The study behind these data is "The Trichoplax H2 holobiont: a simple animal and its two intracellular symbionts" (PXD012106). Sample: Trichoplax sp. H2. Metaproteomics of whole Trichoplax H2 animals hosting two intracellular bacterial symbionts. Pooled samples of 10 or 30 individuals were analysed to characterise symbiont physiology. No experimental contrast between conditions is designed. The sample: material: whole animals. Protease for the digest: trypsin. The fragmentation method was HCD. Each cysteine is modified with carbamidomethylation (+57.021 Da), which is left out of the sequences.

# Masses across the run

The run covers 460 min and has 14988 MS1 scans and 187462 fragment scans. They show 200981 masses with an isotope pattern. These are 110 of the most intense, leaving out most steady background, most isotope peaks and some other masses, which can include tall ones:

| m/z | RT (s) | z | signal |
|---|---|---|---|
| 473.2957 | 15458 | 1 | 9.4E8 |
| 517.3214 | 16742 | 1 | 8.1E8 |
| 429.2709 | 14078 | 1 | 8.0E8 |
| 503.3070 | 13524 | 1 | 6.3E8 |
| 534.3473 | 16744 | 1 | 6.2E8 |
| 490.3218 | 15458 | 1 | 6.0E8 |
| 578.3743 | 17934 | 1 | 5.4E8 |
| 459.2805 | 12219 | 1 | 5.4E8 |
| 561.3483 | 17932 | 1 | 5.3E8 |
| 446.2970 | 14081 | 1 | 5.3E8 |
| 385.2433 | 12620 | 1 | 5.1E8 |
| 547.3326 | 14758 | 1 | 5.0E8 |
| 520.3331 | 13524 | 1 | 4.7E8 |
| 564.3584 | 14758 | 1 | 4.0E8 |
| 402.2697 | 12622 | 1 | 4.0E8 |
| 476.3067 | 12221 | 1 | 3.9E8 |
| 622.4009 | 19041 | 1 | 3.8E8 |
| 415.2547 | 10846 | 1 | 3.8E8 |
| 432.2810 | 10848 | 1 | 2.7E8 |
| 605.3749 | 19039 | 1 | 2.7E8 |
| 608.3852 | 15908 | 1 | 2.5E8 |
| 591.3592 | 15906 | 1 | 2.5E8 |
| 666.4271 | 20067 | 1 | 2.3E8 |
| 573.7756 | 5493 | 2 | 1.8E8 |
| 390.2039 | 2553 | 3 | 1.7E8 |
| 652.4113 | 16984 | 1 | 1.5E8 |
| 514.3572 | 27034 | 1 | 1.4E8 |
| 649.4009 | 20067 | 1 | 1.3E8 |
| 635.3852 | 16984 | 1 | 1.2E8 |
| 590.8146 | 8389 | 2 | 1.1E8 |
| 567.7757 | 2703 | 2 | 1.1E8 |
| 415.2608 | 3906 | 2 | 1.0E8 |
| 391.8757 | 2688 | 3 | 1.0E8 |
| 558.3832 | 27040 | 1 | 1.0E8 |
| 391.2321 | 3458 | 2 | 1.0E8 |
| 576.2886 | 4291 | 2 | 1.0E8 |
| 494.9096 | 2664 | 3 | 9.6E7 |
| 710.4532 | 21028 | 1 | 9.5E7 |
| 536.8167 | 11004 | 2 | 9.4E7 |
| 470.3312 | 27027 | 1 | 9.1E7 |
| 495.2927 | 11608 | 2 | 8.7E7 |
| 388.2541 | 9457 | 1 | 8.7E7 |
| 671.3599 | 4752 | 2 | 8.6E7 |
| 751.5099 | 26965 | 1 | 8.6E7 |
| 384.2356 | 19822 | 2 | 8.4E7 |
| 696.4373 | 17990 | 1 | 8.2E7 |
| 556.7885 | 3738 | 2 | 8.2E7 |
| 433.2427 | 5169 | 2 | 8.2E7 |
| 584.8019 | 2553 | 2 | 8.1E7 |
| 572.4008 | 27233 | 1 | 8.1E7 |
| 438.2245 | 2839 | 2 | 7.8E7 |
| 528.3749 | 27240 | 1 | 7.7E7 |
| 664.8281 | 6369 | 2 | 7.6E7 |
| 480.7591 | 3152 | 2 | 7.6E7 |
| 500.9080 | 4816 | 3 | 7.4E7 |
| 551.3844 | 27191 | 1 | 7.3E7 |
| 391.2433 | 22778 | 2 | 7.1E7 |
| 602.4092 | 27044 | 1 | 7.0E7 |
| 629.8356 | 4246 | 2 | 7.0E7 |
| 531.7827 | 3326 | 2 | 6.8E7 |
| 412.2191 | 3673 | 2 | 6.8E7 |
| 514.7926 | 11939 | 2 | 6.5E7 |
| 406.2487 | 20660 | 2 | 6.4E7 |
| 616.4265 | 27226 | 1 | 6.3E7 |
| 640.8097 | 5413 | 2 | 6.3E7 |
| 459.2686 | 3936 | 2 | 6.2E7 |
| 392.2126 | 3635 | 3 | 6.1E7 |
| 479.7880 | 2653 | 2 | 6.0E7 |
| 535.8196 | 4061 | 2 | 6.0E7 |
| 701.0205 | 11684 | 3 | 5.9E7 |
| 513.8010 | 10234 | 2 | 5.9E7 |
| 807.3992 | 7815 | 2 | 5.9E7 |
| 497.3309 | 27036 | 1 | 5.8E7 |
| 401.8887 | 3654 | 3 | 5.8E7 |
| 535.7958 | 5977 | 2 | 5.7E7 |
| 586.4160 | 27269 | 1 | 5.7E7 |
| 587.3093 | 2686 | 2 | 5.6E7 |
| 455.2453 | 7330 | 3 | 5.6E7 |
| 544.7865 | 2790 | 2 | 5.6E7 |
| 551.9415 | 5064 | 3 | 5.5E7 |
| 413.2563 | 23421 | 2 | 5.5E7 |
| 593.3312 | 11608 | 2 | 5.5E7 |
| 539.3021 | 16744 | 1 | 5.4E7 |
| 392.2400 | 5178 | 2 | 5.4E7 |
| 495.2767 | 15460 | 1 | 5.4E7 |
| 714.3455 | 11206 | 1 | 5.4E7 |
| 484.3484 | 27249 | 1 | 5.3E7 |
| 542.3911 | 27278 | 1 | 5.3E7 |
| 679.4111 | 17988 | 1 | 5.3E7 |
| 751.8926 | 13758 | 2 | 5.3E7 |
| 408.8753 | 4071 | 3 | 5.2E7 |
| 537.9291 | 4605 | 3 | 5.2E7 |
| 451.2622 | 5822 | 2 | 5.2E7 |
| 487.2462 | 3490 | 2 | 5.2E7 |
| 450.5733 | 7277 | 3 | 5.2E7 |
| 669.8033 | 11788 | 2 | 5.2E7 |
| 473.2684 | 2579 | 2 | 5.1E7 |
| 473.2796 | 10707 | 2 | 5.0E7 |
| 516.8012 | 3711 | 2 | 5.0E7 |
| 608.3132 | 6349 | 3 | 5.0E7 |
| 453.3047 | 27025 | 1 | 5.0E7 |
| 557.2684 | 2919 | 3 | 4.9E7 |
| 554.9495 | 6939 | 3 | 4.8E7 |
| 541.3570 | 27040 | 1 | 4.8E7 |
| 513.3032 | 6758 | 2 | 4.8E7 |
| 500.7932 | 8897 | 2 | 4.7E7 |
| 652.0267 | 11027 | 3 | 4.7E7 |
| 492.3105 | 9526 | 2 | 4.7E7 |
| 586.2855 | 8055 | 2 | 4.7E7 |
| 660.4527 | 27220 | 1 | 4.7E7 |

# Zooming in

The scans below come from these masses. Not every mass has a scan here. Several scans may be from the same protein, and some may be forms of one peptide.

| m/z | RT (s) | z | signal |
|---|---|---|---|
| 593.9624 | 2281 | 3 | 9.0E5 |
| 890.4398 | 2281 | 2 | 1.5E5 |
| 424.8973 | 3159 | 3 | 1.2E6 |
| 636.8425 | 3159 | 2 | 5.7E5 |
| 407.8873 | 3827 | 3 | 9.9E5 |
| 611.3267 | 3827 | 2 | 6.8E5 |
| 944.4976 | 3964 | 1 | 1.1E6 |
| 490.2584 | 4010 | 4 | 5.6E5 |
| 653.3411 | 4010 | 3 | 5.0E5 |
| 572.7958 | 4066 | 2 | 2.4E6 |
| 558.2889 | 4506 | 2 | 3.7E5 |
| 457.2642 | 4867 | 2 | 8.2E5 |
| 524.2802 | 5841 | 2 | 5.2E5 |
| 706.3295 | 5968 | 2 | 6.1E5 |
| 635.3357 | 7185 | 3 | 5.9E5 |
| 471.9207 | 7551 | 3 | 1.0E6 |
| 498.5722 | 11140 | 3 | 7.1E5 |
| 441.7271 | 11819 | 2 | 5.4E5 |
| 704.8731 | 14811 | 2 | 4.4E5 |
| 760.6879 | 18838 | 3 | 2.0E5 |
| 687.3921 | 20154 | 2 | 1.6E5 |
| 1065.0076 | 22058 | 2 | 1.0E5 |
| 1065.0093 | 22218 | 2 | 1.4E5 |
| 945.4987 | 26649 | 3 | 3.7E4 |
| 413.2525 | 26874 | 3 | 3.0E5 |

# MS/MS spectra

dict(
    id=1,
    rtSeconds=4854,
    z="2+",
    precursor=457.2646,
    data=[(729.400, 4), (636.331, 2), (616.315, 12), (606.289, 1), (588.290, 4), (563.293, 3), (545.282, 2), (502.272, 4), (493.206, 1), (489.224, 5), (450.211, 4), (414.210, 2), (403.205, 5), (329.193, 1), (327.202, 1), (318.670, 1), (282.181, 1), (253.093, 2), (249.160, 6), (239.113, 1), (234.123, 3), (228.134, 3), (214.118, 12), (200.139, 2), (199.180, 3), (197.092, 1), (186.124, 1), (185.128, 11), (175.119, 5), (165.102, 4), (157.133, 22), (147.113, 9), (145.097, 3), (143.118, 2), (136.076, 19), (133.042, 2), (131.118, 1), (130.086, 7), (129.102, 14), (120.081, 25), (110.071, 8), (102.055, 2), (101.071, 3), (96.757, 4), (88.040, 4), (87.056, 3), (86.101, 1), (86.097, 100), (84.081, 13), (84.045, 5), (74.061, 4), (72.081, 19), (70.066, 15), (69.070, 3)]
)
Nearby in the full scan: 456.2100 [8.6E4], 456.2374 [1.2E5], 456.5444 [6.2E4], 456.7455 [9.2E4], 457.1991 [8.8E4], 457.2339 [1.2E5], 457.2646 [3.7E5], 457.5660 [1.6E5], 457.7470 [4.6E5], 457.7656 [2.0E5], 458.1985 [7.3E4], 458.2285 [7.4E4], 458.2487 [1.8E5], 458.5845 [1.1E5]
What it could be:
* ALINVNNR - 0.99
From: UBX domain-containing protein (TRIADDRAFT_57239, B3RYW5, Trichoplax adhaerens)
Assigned peaks: 175.119 (y1); 403.205 (y3); 502.272 (y4); 616.315 (y5); 729.400 (y6); 185.128 (b2); 157.133 (a2); 186.124 (int NV-CO); 200.139 (int IN-CO); 214.118 (int NV); 228.134 (int IN); 327.202 (int INV); 72.081 (imm(V)); 86.097 (imm(L/I)); 87.056 (imm(N))

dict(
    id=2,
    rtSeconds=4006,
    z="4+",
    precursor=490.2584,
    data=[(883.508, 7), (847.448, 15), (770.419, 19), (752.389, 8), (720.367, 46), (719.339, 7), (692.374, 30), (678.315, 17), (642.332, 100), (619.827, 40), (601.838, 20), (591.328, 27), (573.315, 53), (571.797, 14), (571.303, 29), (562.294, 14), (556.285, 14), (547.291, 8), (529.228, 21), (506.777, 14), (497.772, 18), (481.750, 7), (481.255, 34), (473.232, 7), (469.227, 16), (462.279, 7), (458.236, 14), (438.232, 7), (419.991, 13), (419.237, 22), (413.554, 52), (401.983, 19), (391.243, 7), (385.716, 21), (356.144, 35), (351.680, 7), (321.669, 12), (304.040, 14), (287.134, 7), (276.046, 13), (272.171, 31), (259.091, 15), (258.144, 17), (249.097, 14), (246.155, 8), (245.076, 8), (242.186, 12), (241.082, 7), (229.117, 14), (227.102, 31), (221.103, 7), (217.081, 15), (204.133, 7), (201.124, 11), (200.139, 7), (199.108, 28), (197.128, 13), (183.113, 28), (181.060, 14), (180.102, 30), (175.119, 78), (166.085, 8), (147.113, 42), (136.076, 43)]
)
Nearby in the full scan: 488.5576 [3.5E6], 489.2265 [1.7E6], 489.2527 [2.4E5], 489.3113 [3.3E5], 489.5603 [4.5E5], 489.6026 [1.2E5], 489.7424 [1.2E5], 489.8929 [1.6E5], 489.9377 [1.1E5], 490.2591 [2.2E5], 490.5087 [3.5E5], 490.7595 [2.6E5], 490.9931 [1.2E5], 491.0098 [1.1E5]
What it could be:
* RVYATEPEELKPQQNR - 0.99
From: Casein kinase substrate phosphoprotein PP28 domain-containing protein (TRIADDRAFT_53641, B3RPS0, Trichoplax adhaerens)
Assigned peaks: 175.119 (y1); 642.332 (y5); 321.669 (y5^2+); 770.419 (y6); 385.716 (y6^2+); 883.508 (y7); 506.777 (y8^2+); 571.303 (y9^2+); 619.827 (y10^2+); 413.554 (y10^3+); 419.237 (b3); 591.328 (b5); 720.367 (b6); 497.772 (y8-H2O^2+); 562.294 (y9-H2O^2+); 573.315 (b5-H2O); 351.680 (b6-H2O^2+); 391.243 (a3); 692.374 (a6); 199.108 (int EP-CO); 227.102 (int EP); 241.082 (int EE-H2O); 242.186 (int LK); 259.091 (int EE); 356.144 (int EPE); 469.227 (int PEEL); 136.076 (imm(Y))

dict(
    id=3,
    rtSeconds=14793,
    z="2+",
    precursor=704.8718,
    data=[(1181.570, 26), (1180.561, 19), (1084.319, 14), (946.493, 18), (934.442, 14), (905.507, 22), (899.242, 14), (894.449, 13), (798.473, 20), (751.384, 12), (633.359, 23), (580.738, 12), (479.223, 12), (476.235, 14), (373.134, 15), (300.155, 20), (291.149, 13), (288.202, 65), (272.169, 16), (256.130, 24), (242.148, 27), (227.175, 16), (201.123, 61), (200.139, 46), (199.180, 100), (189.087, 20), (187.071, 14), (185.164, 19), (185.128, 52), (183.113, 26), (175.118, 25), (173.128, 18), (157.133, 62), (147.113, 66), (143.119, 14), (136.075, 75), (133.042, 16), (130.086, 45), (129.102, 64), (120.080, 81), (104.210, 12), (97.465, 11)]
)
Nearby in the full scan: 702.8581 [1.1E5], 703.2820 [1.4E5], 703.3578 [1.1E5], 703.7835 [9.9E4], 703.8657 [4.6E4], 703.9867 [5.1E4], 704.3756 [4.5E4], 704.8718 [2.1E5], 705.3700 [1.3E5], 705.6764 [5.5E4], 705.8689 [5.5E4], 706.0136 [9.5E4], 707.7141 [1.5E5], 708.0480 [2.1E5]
What it could be: unidentified

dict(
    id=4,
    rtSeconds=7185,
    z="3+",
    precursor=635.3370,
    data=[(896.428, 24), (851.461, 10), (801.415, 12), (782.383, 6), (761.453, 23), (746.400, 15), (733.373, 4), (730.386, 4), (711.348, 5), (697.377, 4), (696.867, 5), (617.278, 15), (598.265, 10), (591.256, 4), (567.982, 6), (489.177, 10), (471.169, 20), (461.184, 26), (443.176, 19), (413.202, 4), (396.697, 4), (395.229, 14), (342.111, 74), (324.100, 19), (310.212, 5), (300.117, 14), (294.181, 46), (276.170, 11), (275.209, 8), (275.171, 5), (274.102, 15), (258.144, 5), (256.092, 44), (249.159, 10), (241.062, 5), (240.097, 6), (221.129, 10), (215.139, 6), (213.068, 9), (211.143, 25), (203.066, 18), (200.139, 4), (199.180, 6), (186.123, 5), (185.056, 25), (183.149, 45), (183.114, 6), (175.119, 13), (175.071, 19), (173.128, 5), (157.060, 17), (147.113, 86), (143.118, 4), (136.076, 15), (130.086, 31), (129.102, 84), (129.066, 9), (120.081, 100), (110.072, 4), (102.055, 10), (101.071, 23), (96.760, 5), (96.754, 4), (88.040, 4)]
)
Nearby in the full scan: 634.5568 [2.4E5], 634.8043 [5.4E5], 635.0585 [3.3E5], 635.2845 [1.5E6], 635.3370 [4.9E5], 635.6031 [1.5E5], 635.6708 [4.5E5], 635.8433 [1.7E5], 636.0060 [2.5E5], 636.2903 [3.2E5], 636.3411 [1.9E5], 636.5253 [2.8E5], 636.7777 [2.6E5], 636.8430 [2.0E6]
What it could be:
* SDPIVSEQSSLSASQIKK - 0.90
From: Lipid droplet-regulating VLDL assembly factor AUP1 (TRIADDRAFT_58610, B3S363, Trichoplax adhaerens)
Assigned peaks: 147.113 (y1); 275.209 (y2); 761.453 (y7); 696.867 (y13^2+); 746.400 (y14^2+); 851.461 (y16^2+); 567.982 (y16^3+); 203.066 (b2); 300.117 (b3); 413.202 (b4); 129.102 (y1-H2O); 130.086 (y1-NH3); 185.056 (b2-H2O); 175.071 (a2); 310.212 (int PIV); 88.040 (imm(D)); 101.071 (imm(Q)); 102.055 (imm(E))
Probably mixed in: DSAVNAICYGAK/2 at m/z 634.80, with 274.102 (b3); 275.171 (y3); 598.265 (y5); 711.348 (y6); 782.383 (y7); 896.428 (y8)

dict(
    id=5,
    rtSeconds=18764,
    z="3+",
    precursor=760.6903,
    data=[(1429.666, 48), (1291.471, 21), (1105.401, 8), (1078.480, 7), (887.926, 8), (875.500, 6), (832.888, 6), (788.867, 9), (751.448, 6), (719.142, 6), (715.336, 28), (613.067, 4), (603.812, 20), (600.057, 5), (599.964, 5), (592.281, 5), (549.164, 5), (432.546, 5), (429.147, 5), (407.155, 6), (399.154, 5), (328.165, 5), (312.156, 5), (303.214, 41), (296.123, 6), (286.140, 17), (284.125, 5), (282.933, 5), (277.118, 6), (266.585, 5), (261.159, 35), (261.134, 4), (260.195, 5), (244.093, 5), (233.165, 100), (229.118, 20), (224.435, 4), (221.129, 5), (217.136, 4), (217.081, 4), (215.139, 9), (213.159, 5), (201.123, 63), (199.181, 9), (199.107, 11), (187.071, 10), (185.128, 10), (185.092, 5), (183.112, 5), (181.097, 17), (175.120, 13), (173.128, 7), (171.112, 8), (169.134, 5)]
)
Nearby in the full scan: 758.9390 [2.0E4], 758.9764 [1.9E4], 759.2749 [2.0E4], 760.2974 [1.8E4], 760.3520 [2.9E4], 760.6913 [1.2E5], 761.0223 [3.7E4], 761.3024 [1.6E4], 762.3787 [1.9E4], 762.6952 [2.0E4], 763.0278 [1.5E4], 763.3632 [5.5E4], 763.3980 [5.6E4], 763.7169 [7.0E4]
What it could be: unassigned

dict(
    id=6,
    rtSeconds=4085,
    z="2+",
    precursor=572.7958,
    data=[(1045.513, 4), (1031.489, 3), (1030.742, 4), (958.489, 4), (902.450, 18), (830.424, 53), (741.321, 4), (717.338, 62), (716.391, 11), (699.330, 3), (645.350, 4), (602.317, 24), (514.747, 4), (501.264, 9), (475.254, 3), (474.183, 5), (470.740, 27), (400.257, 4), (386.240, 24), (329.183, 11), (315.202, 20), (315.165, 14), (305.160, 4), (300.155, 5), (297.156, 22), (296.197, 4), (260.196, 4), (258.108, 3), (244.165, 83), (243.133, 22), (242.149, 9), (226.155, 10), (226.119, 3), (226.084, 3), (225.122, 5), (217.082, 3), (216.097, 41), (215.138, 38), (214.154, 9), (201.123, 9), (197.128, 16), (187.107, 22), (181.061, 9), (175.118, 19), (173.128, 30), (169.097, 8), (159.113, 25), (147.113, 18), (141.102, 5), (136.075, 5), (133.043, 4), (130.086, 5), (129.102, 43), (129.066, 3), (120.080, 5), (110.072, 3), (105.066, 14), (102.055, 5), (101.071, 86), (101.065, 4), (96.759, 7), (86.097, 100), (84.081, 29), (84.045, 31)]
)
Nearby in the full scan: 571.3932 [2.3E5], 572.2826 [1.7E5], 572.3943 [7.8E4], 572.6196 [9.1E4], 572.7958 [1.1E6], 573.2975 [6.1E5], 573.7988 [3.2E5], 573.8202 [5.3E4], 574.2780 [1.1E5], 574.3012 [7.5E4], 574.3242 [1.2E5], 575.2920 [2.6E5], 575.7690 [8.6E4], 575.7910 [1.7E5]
What it could be:
* VSQLDTDAAPK - 0.99
From: Casein kinase substrate phosphoprotein PP28 domain-containing protein (TRIADDRAFT_53641, B3RPS0, Trichoplax adhaerens)
Assigned peaks: 147.113 (y1); 244.165 (y2); 315.202 (y3); 386.240 (y4); 501.264 (y5); 602.317 (y6); 717.338 (y7); 830.424 (y8); 958.489 (y9); 1045.513 (y10); 187.107 (b2); 315.165 (b3); 129.102 (y1-H2O); 130.086 (y1-NH3); 226.155 (y2-H2O); 699.330 (y7-H2O); 470.740 (y9-H2O^2+); 514.747 (y10-NH3^2+); 169.097 (b2-H2O); 297.156 (b3-H2O); 159.113 (a2); 214.154 (int QL-CO); 216.097 (int SQ); 217.082 (int DT); 242.149 (int QL); 258.108 (int DAA); 329.183 (int SQL); 84.045 (imm(Q-NH3)); 84.081 (imm(K-NH3)); 86.097 (imm(L/I)); 101.071 (imm(Q))

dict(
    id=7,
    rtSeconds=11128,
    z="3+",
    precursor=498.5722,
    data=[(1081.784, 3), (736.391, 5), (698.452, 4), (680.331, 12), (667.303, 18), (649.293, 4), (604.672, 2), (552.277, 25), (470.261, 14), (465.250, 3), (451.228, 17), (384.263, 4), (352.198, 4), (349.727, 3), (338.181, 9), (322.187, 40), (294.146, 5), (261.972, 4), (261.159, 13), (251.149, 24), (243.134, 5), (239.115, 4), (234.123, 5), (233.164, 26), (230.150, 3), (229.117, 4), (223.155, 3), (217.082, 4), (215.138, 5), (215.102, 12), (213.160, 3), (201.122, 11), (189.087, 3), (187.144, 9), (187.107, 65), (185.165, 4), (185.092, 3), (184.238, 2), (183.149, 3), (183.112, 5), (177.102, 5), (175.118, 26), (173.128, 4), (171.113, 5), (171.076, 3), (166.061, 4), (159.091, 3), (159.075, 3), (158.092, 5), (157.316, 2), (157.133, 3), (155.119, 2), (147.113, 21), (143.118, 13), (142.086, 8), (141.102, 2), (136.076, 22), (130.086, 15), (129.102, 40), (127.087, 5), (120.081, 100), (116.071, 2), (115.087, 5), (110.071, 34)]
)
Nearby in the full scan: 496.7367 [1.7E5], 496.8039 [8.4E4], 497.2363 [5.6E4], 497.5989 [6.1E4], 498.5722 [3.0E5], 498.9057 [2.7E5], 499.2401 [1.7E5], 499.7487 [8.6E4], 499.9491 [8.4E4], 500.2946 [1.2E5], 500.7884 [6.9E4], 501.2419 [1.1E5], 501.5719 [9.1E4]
What it could be:
* DVLHTGGFDTEFR - 0.99
From: DUF3456 domain-containing protein (TRIADDRAFT_33595, B3SCX2, Trichoplax adhaerens)
Assigned peaks: 175.118 (y1); 322.187 (y2); 451.228 (y3); 552.277 (y4); 667.303 (y5); 215.102 (b2); 680.331 (b7); 158.092 (y1-NH3); 649.293 (y5-H2O); 187.107 (a2); 159.075 (int TG); 185.165 (int VL-CO); 189.087 (int DT-CO); 213.160 (int VL); 217.082 (int DT); 223.155 (int LH-CO); 239.115 (int HT); 251.149 (int LH); 352.198 (int LHT); 110.071 (imm(H)); 120.081 (imm(F))

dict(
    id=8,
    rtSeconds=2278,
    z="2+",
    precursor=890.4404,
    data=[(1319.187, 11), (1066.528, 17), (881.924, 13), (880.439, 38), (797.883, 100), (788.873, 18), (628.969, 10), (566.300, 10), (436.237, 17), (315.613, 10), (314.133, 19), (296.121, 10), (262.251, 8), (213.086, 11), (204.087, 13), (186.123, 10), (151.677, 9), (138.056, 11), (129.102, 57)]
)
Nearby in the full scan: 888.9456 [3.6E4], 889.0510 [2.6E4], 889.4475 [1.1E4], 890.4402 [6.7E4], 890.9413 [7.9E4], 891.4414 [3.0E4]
What it could be:
* GKPDTTNSVTSQQTSTK - 0.90
From: UBX domain-containing protein (TRIADDRAFT_57239, B3RYW5, Trichoplax adhaerens)
Assigned peaks: 436.237 (y4); 880.439 (y8); 1066.528 (y10); 797.883 (y15^2+); 186.123 (b2); 129.102 (y1-H2O); 788.873 (y15-H2O^2+); 881.924 (parent-NH3^2+); 213.086 (int PD); 296.121 (int PDT-H2O); 314.133 (int PDT)

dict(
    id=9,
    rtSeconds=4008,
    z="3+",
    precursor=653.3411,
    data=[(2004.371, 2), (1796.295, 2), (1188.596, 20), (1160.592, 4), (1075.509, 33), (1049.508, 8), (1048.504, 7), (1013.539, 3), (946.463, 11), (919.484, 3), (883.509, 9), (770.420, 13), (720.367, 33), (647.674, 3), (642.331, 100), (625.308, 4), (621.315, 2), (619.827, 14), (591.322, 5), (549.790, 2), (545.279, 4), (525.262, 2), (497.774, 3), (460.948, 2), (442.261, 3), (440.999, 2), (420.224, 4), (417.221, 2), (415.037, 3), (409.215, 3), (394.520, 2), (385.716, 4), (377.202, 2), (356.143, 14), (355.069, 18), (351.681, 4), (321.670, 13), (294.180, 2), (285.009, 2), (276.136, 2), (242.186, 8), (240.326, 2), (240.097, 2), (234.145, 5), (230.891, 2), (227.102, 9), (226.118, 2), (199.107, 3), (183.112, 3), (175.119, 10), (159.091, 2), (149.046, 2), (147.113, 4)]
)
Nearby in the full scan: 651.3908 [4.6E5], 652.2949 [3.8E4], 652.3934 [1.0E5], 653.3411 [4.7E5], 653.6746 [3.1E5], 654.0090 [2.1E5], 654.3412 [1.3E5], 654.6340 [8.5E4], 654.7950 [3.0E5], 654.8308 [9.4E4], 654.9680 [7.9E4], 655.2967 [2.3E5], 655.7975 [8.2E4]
Same neutral mass as scan 2, in a different charge state and at about the same time. Recurring here: that scan's b6, y1, y5, y5^2+, y6, y6^2+, y7 and y10^2+.
What it could be:
* RVYATEPEELKPQQNR - 0.99
From: Casein kinase substrate phosphoprotein PP28 domain-containing protein (TRIADDRAFT_53641, B3RPS0, Trichoplax adhaerens)
Assigned peaks: 175.119 (y1); 417.221 (y3); 545.279 (y4); 642.331 (y5); 321.670 (y5^2+); 770.420 (y6); 385.716 (y6^2+); 883.509 (y7); 442.261 (y7^2+); 619.827 (y10^2+); 591.322 (b5); 720.367 (b6); 409.215 (b7^2+); 946.463 (b8); 1075.509 (b9); 1188.596 (b10); 625.308 (y5-NH3); 377.202 (y6-NH3^2+); 497.774 (y8-H2O^2+); 351.681 (b6-H2O^2+); 1160.592 (a10); 647.674 (parent-NH3^3+); 199.107 (int EP-CO); 226.118 (int PQ); 227.102 (int EP); 242.186 (int LK); 356.143 (int EPE)

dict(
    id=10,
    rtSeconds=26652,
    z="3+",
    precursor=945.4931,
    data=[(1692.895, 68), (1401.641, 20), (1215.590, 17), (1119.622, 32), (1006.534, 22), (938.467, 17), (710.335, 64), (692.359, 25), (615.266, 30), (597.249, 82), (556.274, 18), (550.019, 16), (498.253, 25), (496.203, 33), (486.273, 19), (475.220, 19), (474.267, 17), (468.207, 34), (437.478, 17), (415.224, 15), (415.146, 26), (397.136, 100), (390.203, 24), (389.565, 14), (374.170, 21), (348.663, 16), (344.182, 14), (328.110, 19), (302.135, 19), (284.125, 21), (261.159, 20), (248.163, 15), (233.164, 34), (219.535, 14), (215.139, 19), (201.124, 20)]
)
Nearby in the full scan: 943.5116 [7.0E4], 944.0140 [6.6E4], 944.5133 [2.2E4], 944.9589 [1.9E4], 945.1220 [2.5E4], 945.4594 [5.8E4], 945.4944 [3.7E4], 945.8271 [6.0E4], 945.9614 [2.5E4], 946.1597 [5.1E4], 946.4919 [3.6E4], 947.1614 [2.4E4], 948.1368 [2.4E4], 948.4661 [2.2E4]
What it could be:
* [Gln->pyro-Glu]-QTDSVTIETAIPFETVINTVTTELTK - 0.90
From: Trafficking protein particle complex subunit 11 (TRIADDRAFT_30200, B3S6B6, Trichoplax adhaerens)
Assigned peaks: 248.163 (y2); 1006.534 (y9); 1119.622 (y10); 1692.895 (y15); 328.110 (b3); 415.146 (b4); 615.266 (b6); 397.136 (b4-H2O); 496.203 (b5-H2O); 597.249 (b6-H2O); 710.335 (b7-H2O); 201.124 (int VT); 215.139 (int TI); 284.125 (int DSV-H2O); 302.135 (int DSV); 344.182 (int TIE); 374.170 (int PFE); 475.220 (int PFET)

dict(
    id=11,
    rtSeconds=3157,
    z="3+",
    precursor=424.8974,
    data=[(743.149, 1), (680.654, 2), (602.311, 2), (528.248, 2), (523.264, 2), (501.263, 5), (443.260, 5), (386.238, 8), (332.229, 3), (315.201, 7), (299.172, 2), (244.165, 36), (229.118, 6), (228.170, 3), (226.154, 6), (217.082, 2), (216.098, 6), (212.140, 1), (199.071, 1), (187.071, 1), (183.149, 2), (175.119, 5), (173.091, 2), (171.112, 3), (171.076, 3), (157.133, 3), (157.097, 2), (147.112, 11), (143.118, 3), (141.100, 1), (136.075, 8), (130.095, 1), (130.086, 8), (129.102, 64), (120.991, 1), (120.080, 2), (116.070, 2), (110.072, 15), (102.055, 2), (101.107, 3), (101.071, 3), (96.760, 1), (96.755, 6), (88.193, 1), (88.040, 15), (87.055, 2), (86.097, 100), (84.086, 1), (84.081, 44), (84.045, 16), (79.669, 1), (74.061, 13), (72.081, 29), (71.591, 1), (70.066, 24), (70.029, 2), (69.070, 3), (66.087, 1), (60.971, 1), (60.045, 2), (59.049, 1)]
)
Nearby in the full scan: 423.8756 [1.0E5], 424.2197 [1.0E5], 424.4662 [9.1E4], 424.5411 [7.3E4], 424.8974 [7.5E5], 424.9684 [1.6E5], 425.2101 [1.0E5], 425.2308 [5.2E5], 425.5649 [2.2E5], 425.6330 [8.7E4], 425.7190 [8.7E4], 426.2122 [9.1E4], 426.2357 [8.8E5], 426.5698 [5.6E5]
Against scan 6, the neutral mass is about 128.09 Da heavier. Recurring here: scan 6's y1, y2, y4, y5 and y6. Shifted by that mass: that scan's b2 to 315.201 (b3 here), b3 to 443.260 (b4 here).
What it could be:
* KVSQLDTDAAPK - 0.99
From: Casein kinase substrate phosphoprotein PP28 domain-containing protein (TRIADDRAFT_53641, B3RPS0, Trichoplax adhaerens)
Assigned peaks: 147.112 (y1); 74.061 (y1^2+); 244.165 (y2); 386.238 (y4); 501.263 (y5); 602.311 (y6); 523.264 (y10^2+); 228.170 (b2); 315.201 (b3); 443.260 (b4); 129.102 (y1-H2O); 130.086 (y1-NH3); 226.154 (y2-H2O); 101.107 (a1); 187.071 (int DA); 199.071 (int DT-H2O); 216.098 (int SQ); 217.082 (int DT); 229.118 (int LD); 60.045 (imm(S)); 70.066 (imm(P)); 72.081 (imm(V)); 84.045 (imm(Q-NH3)); 84.081 (imm(K-NH3)); 86.097 (imm(L/I)); 88.040 (imm(D)); 101.071 (imm(Q))

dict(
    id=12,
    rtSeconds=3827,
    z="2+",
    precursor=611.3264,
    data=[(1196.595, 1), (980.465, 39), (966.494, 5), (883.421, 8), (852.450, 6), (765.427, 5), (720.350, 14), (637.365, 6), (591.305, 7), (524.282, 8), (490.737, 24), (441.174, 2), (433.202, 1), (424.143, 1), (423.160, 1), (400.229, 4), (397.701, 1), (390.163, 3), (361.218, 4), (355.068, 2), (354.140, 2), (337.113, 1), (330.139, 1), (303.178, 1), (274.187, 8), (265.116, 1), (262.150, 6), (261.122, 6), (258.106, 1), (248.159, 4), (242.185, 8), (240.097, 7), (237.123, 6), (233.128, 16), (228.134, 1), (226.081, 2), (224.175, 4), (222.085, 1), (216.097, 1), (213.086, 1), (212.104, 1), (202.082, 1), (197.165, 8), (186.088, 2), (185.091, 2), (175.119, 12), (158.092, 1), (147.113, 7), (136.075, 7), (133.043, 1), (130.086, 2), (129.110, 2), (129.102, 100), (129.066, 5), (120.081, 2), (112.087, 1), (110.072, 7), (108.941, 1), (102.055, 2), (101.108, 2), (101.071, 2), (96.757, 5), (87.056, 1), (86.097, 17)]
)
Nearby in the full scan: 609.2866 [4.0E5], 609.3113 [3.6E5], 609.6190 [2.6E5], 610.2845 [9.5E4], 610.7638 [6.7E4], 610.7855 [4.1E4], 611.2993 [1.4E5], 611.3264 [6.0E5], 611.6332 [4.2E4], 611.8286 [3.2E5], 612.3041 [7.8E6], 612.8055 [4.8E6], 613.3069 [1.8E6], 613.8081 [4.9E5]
What it could be:
* KIPYETSEVR - 0.99
From: DUF3456 domain-containing protein (TRIADDRAFT_33595, B3SCX2, Trichoplax adhaerens)
Assigned peaks: 175.119 (y1); 274.187 (y2); 591.305 (y5); 720.350 (y6); 883.421 (y7); 980.465 (y8); 490.737 (y8^2+); 242.185 (b2); 158.092 (y1-NH3); 433.202 (y7-H2O^2+); 224.175 (b2-H2O); 101.108 (a1); 390.163 (int PYE); 86.097 (imm(L/I)); 102.055 (imm(E)); 112.087 (imm(R-NH3)); 136.075 (imm(Y))
Probably mixed in: EQNSQIYVSR/2 at m/z 612.30, with 258.106 (b2); 262.150 (y2); 361.218 (y3); 524.282 (y4); 637.365 (y5); 765.427 (y6); 852.450 (y7); 966.494 (y8)

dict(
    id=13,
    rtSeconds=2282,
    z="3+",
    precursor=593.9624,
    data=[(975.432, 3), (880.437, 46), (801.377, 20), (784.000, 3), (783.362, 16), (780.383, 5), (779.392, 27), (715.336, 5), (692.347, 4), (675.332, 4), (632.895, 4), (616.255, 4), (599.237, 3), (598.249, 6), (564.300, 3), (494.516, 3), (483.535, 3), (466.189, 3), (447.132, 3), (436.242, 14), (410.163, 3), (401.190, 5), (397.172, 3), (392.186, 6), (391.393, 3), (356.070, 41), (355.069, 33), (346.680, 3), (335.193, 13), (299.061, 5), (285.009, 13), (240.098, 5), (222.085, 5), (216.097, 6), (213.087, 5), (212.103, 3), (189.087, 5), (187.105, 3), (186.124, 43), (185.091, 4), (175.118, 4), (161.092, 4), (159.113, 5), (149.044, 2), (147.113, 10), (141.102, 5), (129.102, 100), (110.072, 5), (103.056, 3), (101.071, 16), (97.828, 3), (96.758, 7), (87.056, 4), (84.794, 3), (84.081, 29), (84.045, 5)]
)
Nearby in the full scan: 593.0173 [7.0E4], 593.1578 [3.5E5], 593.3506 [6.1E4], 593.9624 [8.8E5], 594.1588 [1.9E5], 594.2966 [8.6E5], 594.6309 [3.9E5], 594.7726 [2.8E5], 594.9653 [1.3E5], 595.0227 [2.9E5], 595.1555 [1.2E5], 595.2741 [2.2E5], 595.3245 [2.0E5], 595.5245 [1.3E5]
The same neutral mass as scan 8, at another charge and at about the same time. Recurring here: that scan's b2, y4 and y8.
What it could be:
* GKPDTTNSVTSQQTSTK - 0.99
From: UBX domain-containing protein (TRIADDRAFT_57239, B3RYW5, Trichoplax adhaerens)
Assigned peaks: 147.113 (y1); 335.193 (y3); 436.242 (y4); 564.300 (y5); 692.347 (y6); 346.680 (y6^2+); 779.392 (y7); 880.437 (y8); 186.124 (b2); 801.377 (b8); 401.190 (b8^2+); 129.102 (y1-H2O); 675.332 (y6-NH3); 783.362 (b8-H2O); 392.186 (b8-H2O^2+); 616.255 (int PDTTNS); 84.045 (imm(Q-NH3)); 84.081 (imm(K-NH3)); 87.056 (imm(N)); 101.071 (imm(Q))

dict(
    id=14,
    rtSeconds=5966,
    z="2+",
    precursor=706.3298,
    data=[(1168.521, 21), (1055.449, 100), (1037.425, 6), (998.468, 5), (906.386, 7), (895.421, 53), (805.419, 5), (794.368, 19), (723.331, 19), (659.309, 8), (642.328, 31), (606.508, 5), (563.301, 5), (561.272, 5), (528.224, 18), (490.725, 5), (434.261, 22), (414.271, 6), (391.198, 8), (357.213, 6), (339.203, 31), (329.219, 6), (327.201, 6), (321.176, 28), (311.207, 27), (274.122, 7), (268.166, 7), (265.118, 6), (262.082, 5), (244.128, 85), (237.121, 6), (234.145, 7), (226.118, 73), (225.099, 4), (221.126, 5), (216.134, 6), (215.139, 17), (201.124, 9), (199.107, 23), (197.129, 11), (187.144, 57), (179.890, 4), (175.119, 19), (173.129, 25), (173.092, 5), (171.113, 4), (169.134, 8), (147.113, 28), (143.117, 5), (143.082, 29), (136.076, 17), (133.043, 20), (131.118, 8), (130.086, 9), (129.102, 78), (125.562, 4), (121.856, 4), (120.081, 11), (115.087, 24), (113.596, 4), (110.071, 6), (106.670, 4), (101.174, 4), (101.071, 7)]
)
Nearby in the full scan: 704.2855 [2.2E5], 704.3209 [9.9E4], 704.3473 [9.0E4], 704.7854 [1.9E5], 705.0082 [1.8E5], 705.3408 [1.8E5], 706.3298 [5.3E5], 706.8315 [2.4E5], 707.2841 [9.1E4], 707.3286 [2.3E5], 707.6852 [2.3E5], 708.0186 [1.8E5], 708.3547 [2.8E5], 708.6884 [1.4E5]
What it could be:
* AATLCTACELSSK - 0.99
From: Trafficking protein particle complex subunit 11 (TRIADDRAFT_30200, B3S6B6, Trichoplax adhaerens)
Assigned peaks: 147.113 (y1); 234.145 (y2); 321.176 (y3); 434.261 (y4); 563.301 (y5); 723.331 (y6); 794.368 (y7); 895.421 (y8); 1055.449 (y9); 528.224 (y9^2+); 1168.521 (y10); 143.082 (b2); 244.128 (b3); 357.213 (b4); 129.102 (y1-H2O); 130.086 (y1-NH3); 1037.425 (y9-H2O); 226.118 (b3-H2O); 339.203 (b4-H2O); 115.087 (a2); 216.134 (a3); 329.219 (a4); 173.092 (int AT); 173.129 (int LS-CO); 187.144 (int TL-CO); 197.129 (int TL-H2O); 201.124 (int LS); 215.139 (int TL); 274.122 (int LC); 133.043 (imm(C(cam)))

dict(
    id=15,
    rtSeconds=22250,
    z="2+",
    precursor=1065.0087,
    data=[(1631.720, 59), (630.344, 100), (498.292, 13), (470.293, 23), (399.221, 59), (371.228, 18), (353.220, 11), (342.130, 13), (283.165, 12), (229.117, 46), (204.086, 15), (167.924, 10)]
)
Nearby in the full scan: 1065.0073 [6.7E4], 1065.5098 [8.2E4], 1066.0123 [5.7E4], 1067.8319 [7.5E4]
What it could be:
* VELGVPDEMWDDIPAEVSK - 0.60
* something unlisted - 0.40
From: DUF3456 domain-containing protein (TRIADDRAFT_33595, B3SCX2, Trichoplax adhaerens), if the peptide is right
Assigned peaks: 630.344 (y6); 1631.720 (y14); 229.117 (b2); 399.221 (b4); 498.292 (b5); 371.228 (a4); 470.293 (a5); 342.130 (int PDE)

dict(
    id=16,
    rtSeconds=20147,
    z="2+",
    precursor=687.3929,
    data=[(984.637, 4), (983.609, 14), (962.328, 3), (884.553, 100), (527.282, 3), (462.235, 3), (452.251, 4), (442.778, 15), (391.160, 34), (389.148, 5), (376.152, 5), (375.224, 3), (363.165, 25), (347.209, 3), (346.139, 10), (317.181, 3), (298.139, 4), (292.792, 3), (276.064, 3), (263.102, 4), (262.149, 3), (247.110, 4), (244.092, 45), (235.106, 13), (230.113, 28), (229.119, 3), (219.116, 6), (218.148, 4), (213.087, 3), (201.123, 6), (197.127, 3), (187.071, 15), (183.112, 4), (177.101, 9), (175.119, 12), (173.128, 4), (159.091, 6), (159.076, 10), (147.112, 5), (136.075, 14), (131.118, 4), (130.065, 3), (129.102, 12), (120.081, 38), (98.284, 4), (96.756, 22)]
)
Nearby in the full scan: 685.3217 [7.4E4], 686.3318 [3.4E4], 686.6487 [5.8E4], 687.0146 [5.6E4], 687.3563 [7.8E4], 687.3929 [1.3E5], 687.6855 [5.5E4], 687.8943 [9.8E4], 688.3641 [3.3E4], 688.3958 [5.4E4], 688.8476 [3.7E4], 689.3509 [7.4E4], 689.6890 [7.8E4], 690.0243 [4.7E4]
What it could be:
* DAGFVPSISLVLR - 0.90
From: UBX domain-containing protein (TRIADDRAFT_57239, B3RYW5, Trichoplax adhaerens)
Assigned peaks: 175.119 (y1); 884.553 (y8); 442.778 (y8^2+); 187.071 (b2); 244.092 (b3); 391.160 (b4); 159.076 (a2); 363.165 (a4); 173.128 (int SI-CO); 183.112 (int SI-H2O); 197.127 (int VP); 201.123 (int SI); 120.081 (imm(F))

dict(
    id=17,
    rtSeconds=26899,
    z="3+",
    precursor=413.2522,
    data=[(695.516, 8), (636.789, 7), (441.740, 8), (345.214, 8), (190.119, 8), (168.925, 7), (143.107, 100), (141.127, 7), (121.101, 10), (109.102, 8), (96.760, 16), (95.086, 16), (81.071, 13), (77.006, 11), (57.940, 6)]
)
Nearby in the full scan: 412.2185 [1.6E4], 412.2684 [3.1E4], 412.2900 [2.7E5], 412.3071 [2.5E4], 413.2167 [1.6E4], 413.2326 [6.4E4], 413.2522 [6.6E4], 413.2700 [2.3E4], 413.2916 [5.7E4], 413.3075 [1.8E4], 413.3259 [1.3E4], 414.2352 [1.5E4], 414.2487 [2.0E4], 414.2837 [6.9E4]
What it could be: no reliable match

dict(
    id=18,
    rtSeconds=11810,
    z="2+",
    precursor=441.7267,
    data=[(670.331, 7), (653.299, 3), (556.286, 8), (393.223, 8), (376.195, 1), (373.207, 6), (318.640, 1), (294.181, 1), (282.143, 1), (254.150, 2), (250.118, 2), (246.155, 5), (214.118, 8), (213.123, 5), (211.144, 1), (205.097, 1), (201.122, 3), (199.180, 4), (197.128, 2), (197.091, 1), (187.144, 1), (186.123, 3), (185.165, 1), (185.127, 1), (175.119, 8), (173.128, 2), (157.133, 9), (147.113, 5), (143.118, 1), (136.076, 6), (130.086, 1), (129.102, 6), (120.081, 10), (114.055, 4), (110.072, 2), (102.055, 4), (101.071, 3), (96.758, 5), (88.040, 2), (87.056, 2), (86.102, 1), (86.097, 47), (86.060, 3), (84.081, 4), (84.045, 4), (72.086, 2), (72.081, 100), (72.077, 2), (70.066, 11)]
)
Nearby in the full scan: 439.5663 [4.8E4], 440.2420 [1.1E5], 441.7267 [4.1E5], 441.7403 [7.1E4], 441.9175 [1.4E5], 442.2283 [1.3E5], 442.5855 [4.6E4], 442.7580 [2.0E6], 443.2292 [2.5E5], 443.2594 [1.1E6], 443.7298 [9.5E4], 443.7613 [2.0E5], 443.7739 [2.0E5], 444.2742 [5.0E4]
What it could be:
* [Acetyl]-AVNYFAR - 0.99
From: Proteasome assembly chaperone 1 (TRIADDRAFT_56726, B3RWF1, Trichoplax adhaerens)
Assigned peaks: 175.119 (y1); 246.155 (y2); 393.223 (y3); 556.286 (y4); 670.331 (y5); 114.055 (b1); 213.123 (b2); 376.195 (y3-NH3); 653.299 (y5-NH3); 86.060 (a1); 185.127 (a2); 186.123 (int VN-CO); 214.118 (int VN); 72.081 (imm(V)); 87.056 (imm(N)); 120.081 (imm(F)); 136.076 (imm(Y))

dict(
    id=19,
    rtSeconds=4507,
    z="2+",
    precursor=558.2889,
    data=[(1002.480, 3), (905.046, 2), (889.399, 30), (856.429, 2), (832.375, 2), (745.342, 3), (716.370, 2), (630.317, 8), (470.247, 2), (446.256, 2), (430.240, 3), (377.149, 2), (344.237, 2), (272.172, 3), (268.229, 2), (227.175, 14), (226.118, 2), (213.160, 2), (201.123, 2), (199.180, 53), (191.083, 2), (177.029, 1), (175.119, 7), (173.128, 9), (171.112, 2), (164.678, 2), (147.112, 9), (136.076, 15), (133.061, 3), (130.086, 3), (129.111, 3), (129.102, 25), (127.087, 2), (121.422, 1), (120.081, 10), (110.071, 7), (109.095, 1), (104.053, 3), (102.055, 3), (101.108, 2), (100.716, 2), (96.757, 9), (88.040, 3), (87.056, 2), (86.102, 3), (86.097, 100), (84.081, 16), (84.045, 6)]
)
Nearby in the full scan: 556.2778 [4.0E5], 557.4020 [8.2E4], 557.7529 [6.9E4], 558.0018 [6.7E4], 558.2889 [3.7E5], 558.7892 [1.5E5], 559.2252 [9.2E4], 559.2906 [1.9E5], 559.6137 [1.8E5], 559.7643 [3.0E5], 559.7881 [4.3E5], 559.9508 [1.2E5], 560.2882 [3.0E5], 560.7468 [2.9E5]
What it could be:
* ILGSDAETGPR - 0.99
From: SUZ domain-containing protein (TRIADDRAFT_57681, B3S046, Trichoplax adhaerens)
Assigned peaks: 175.119 (y1); 272.172 (y2); 430.240 (y4); 630.317 (y6); 745.342 (y7); 832.375 (y8); 889.399 (y9); 1002.480 (y10); 227.175 (b2); 199.180 (a2); 171.112 (int LG); 84.045 (imm(E-H2O)); 86.097 (imm(L/I)); 88.040 (imm(D)); 102.055 (imm(E))

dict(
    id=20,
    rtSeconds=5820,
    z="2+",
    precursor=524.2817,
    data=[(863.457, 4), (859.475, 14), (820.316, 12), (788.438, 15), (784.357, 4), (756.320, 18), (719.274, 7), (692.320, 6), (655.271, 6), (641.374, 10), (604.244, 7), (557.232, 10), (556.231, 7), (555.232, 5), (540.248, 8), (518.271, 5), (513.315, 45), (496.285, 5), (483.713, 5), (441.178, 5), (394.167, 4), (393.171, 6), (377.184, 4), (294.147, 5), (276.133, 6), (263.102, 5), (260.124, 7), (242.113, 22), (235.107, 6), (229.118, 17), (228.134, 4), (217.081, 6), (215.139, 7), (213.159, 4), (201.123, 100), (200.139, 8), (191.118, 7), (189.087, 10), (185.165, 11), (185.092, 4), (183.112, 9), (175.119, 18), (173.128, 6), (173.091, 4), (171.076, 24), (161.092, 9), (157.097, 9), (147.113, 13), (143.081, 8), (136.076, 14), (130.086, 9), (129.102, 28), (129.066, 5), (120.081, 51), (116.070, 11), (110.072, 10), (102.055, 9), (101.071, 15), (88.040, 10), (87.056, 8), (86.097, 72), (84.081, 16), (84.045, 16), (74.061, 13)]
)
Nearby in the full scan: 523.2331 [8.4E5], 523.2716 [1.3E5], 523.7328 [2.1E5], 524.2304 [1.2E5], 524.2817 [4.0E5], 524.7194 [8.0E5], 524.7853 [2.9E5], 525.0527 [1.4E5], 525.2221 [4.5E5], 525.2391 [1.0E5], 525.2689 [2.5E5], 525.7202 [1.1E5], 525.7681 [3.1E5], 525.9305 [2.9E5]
What it could be:
* STAFQPQIR - 0.99
From: SUZ domain-containing protein (TRIADDRAFT_57681, B3S046, Trichoplax adhaerens)
Assigned peaks: 175.119 (y1); 513.315 (y4); 641.374 (y5); 788.438 (y6); 859.475 (y7); 189.087 (b2); 260.124 (b3); 496.285 (y4-NH3); 171.076 (b2-H2O); 242.113 (b3-H2O); 161.092 (a2); 74.061 (imm(T)); 84.045 (imm(Q-NH3)); 86.097 (imm(L/I)); 101.071 (imm(Q)); 120.081 (imm(F))

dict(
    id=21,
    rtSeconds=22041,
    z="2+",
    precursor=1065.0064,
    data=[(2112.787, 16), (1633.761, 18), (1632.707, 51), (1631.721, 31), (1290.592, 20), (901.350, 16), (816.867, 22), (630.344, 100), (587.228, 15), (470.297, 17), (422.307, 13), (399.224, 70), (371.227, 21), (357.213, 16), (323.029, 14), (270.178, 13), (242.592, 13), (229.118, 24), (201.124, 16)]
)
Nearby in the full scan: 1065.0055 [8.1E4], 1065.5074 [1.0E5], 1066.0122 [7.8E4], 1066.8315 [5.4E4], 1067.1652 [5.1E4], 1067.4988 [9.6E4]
What it could be:
* VELGVPDEMWDDIPAEVSK - 0.90
From: DUF3456 domain-containing protein (TRIADDRAFT_33595, B3SCX2, Trichoplax adhaerens)
Assigned peaks: 630.344 (y6); 1290.592 (y11); 1631.721 (y14); 229.118 (b2); 399.224 (b4); 201.124 (a2); 371.227 (a4); 270.178 (int LGV)

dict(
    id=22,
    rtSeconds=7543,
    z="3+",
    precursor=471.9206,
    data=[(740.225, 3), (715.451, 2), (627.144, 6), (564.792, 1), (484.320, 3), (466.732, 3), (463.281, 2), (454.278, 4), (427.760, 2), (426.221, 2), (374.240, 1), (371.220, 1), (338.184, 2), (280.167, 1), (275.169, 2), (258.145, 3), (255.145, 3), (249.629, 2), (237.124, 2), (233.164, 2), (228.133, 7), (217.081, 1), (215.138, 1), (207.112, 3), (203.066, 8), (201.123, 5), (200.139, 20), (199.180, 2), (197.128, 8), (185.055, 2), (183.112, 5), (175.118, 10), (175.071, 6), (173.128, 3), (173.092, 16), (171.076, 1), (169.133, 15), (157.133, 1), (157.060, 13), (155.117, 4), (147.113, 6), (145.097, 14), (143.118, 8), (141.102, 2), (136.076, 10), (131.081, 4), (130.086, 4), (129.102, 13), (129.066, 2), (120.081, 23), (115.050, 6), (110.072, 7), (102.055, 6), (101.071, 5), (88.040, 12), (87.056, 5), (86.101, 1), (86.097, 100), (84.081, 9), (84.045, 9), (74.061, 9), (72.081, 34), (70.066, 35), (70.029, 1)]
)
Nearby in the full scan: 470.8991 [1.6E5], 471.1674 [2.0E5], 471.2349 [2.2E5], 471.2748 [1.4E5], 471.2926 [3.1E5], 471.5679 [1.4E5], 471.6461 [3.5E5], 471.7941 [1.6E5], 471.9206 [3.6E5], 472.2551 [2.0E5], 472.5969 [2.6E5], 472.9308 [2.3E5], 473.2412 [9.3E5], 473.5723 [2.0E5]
What it could be:
* TALPVTYELHNR - 0.90
From: Trafficking protein particle complex subunit 11 (TRIADDRAFT_30200, B3S6B6, Trichoplax adhaerens)
Assigned peaks: 175.118 (y1); 426.221 (y3); 466.732 (y7^2+); 564.792 (y9^2+); 173.092 (b2); 74.061 (a1); 145.097 (a2); 169.133 (int PV-CO); 173.128 (int VT-CO); 183.112 (int VT-H2O); 197.128 (int PV); 201.123 (int VT); 70.066 (imm(P)); 72.081 (imm(V)); 84.045 (imm(E-H2O)); 86.097 (imm(L/I)); 87.056 (imm(N)); 102.055 (imm(E)); 110.072 (imm(H)); 136.076 (imm(Y))

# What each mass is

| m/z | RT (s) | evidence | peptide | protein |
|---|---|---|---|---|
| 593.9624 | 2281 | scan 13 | GKPDTTNSVTSQQTSTK | UBX domain-containing protein (B3RYW5) |
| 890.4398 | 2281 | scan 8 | GKPDTTNSVTSQQTSTK | UBX domain-containing protein (B3RYW5) |
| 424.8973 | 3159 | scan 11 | KVSQLDTDAAPK | Casein kinase substrate phosphoprotein PP28 domain-containing protein (B3RPS0) |
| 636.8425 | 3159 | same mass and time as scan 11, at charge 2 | KVSQLDTDAAPK | Casein kinase substrate phosphoprotein PP28 domain-containing protein (B3RPS0) |
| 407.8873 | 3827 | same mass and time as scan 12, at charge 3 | KIPYETSEVR | DUF3456 domain-containing protein (B3SCX2) |
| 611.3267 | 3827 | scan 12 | KIPYETSEVR | DUF3456 domain-containing protein (B3SCX2) |
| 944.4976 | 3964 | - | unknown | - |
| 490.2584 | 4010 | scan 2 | RVYATEPEELKPQQNR | Casein kinase substrate phosphoprotein PP28 domain-containing protein (B3RPS0) |
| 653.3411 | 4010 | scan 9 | RVYATEPEELKPQQNR | Casein kinase substrate phosphoprotein PP28 domain-containing protein (B3RPS0) |
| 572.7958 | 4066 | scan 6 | VSQLDTDAAPK | Casein kinase substrate phosphoprotein PP28 domain-containing protein (B3RPS0) |
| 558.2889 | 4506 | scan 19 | ILGSDAETGPR | SUZ domain-containing protein (B3S046) |
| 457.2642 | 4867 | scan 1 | ALINVNNR | UBX domain-containing protein (B3RYW5) |
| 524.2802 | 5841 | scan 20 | STAFQPQIR | SUZ domain-containing protein (B3S046) |
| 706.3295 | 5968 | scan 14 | AATLCTACELSSK | Trafficking protein particle complex subunit 11 (B3S6B6) |
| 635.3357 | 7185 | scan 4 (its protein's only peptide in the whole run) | SDPIVSEQSSLSASQIKK | Lipid droplet-regulating VLDL assembly factor AUP1 (B3S363) (rests on one peptide) |
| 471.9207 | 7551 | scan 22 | TALPVTYELHNR | Trafficking protein particle complex subunit 11 (B3S6B6) |
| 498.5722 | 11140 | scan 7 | DVLHTGGFDTEFR | DUF3456 domain-containing protein (B3SCX2) |
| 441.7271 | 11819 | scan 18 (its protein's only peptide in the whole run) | [Acetyl]-AVNYFAR | Proteasome assembly chaperone 1 (B3RWF1) (rests on one peptide) |
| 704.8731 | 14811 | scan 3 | unknown | - |
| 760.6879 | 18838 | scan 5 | unknown | - |
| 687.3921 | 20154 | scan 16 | DAGFVPSISLVLR | UBX domain-containing protein (B3RYW5) |
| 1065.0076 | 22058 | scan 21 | VELGVPDEMWDDIPAEVSK | DUF3456 domain-containing protein (B3SCX2) |
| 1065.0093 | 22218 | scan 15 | VELGVPDEMWDDIPAEVSK (uncertain) | DUF3456 domain-containing protein (B3SCX2), if the peptide is right |
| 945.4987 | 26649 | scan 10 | [Gln->pyro-Glu]-QTDSVTIETAIPFETVINTVTTELTK | Trafficking protein particle complex subunit 11 (B3S6B6) |
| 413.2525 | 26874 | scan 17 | unknown | - |

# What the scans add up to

- Scans 1, 8, 13 and 16: 3 peptides of UBX domain-containing protein (TRIADDRAFT_57239, B3RYW5, Trichoplax adhaerens). These scans cover residues 23-30, 168-184 and 262-274 of its 276 residues.
- Scans 2, 6, 9 and 11: 3 peptides of Casein kinase substrate phosphoprotein PP28 domain-containing protein (TRIADDRAFT_53641, B3RPS0, Trichoplax adhaerens). These scans cover residues 14-29 and 77-88 of its 166 residues.
- Scans 7, 12 and 21: 3 peptides of DUF3456 domain-containing protein (TRIADDRAFT_33595, B3SCX2, Trichoplax adhaerens). These scans cover residues 32-44, 47-56 and 102-120 of its 169 residues. Scan 15 may belong here too.
- Scans 10, 14 and 22: 3 peptides of Trafficking protein particle complex subunit 11 (TRIADDRAFT_30200, B3S6B6, Trichoplax adhaerens). These scans cover residues 153-165, 856-881 and 1008-1019 of its 1101 residues.
- Scans 19 and 20: 2 peptides of SUZ domain-containing protein (TRIADDRAFT_57681, B3S046, Trichoplax adhaerens). These scans cover residues 55-63 and 105-115 of its 115 residues.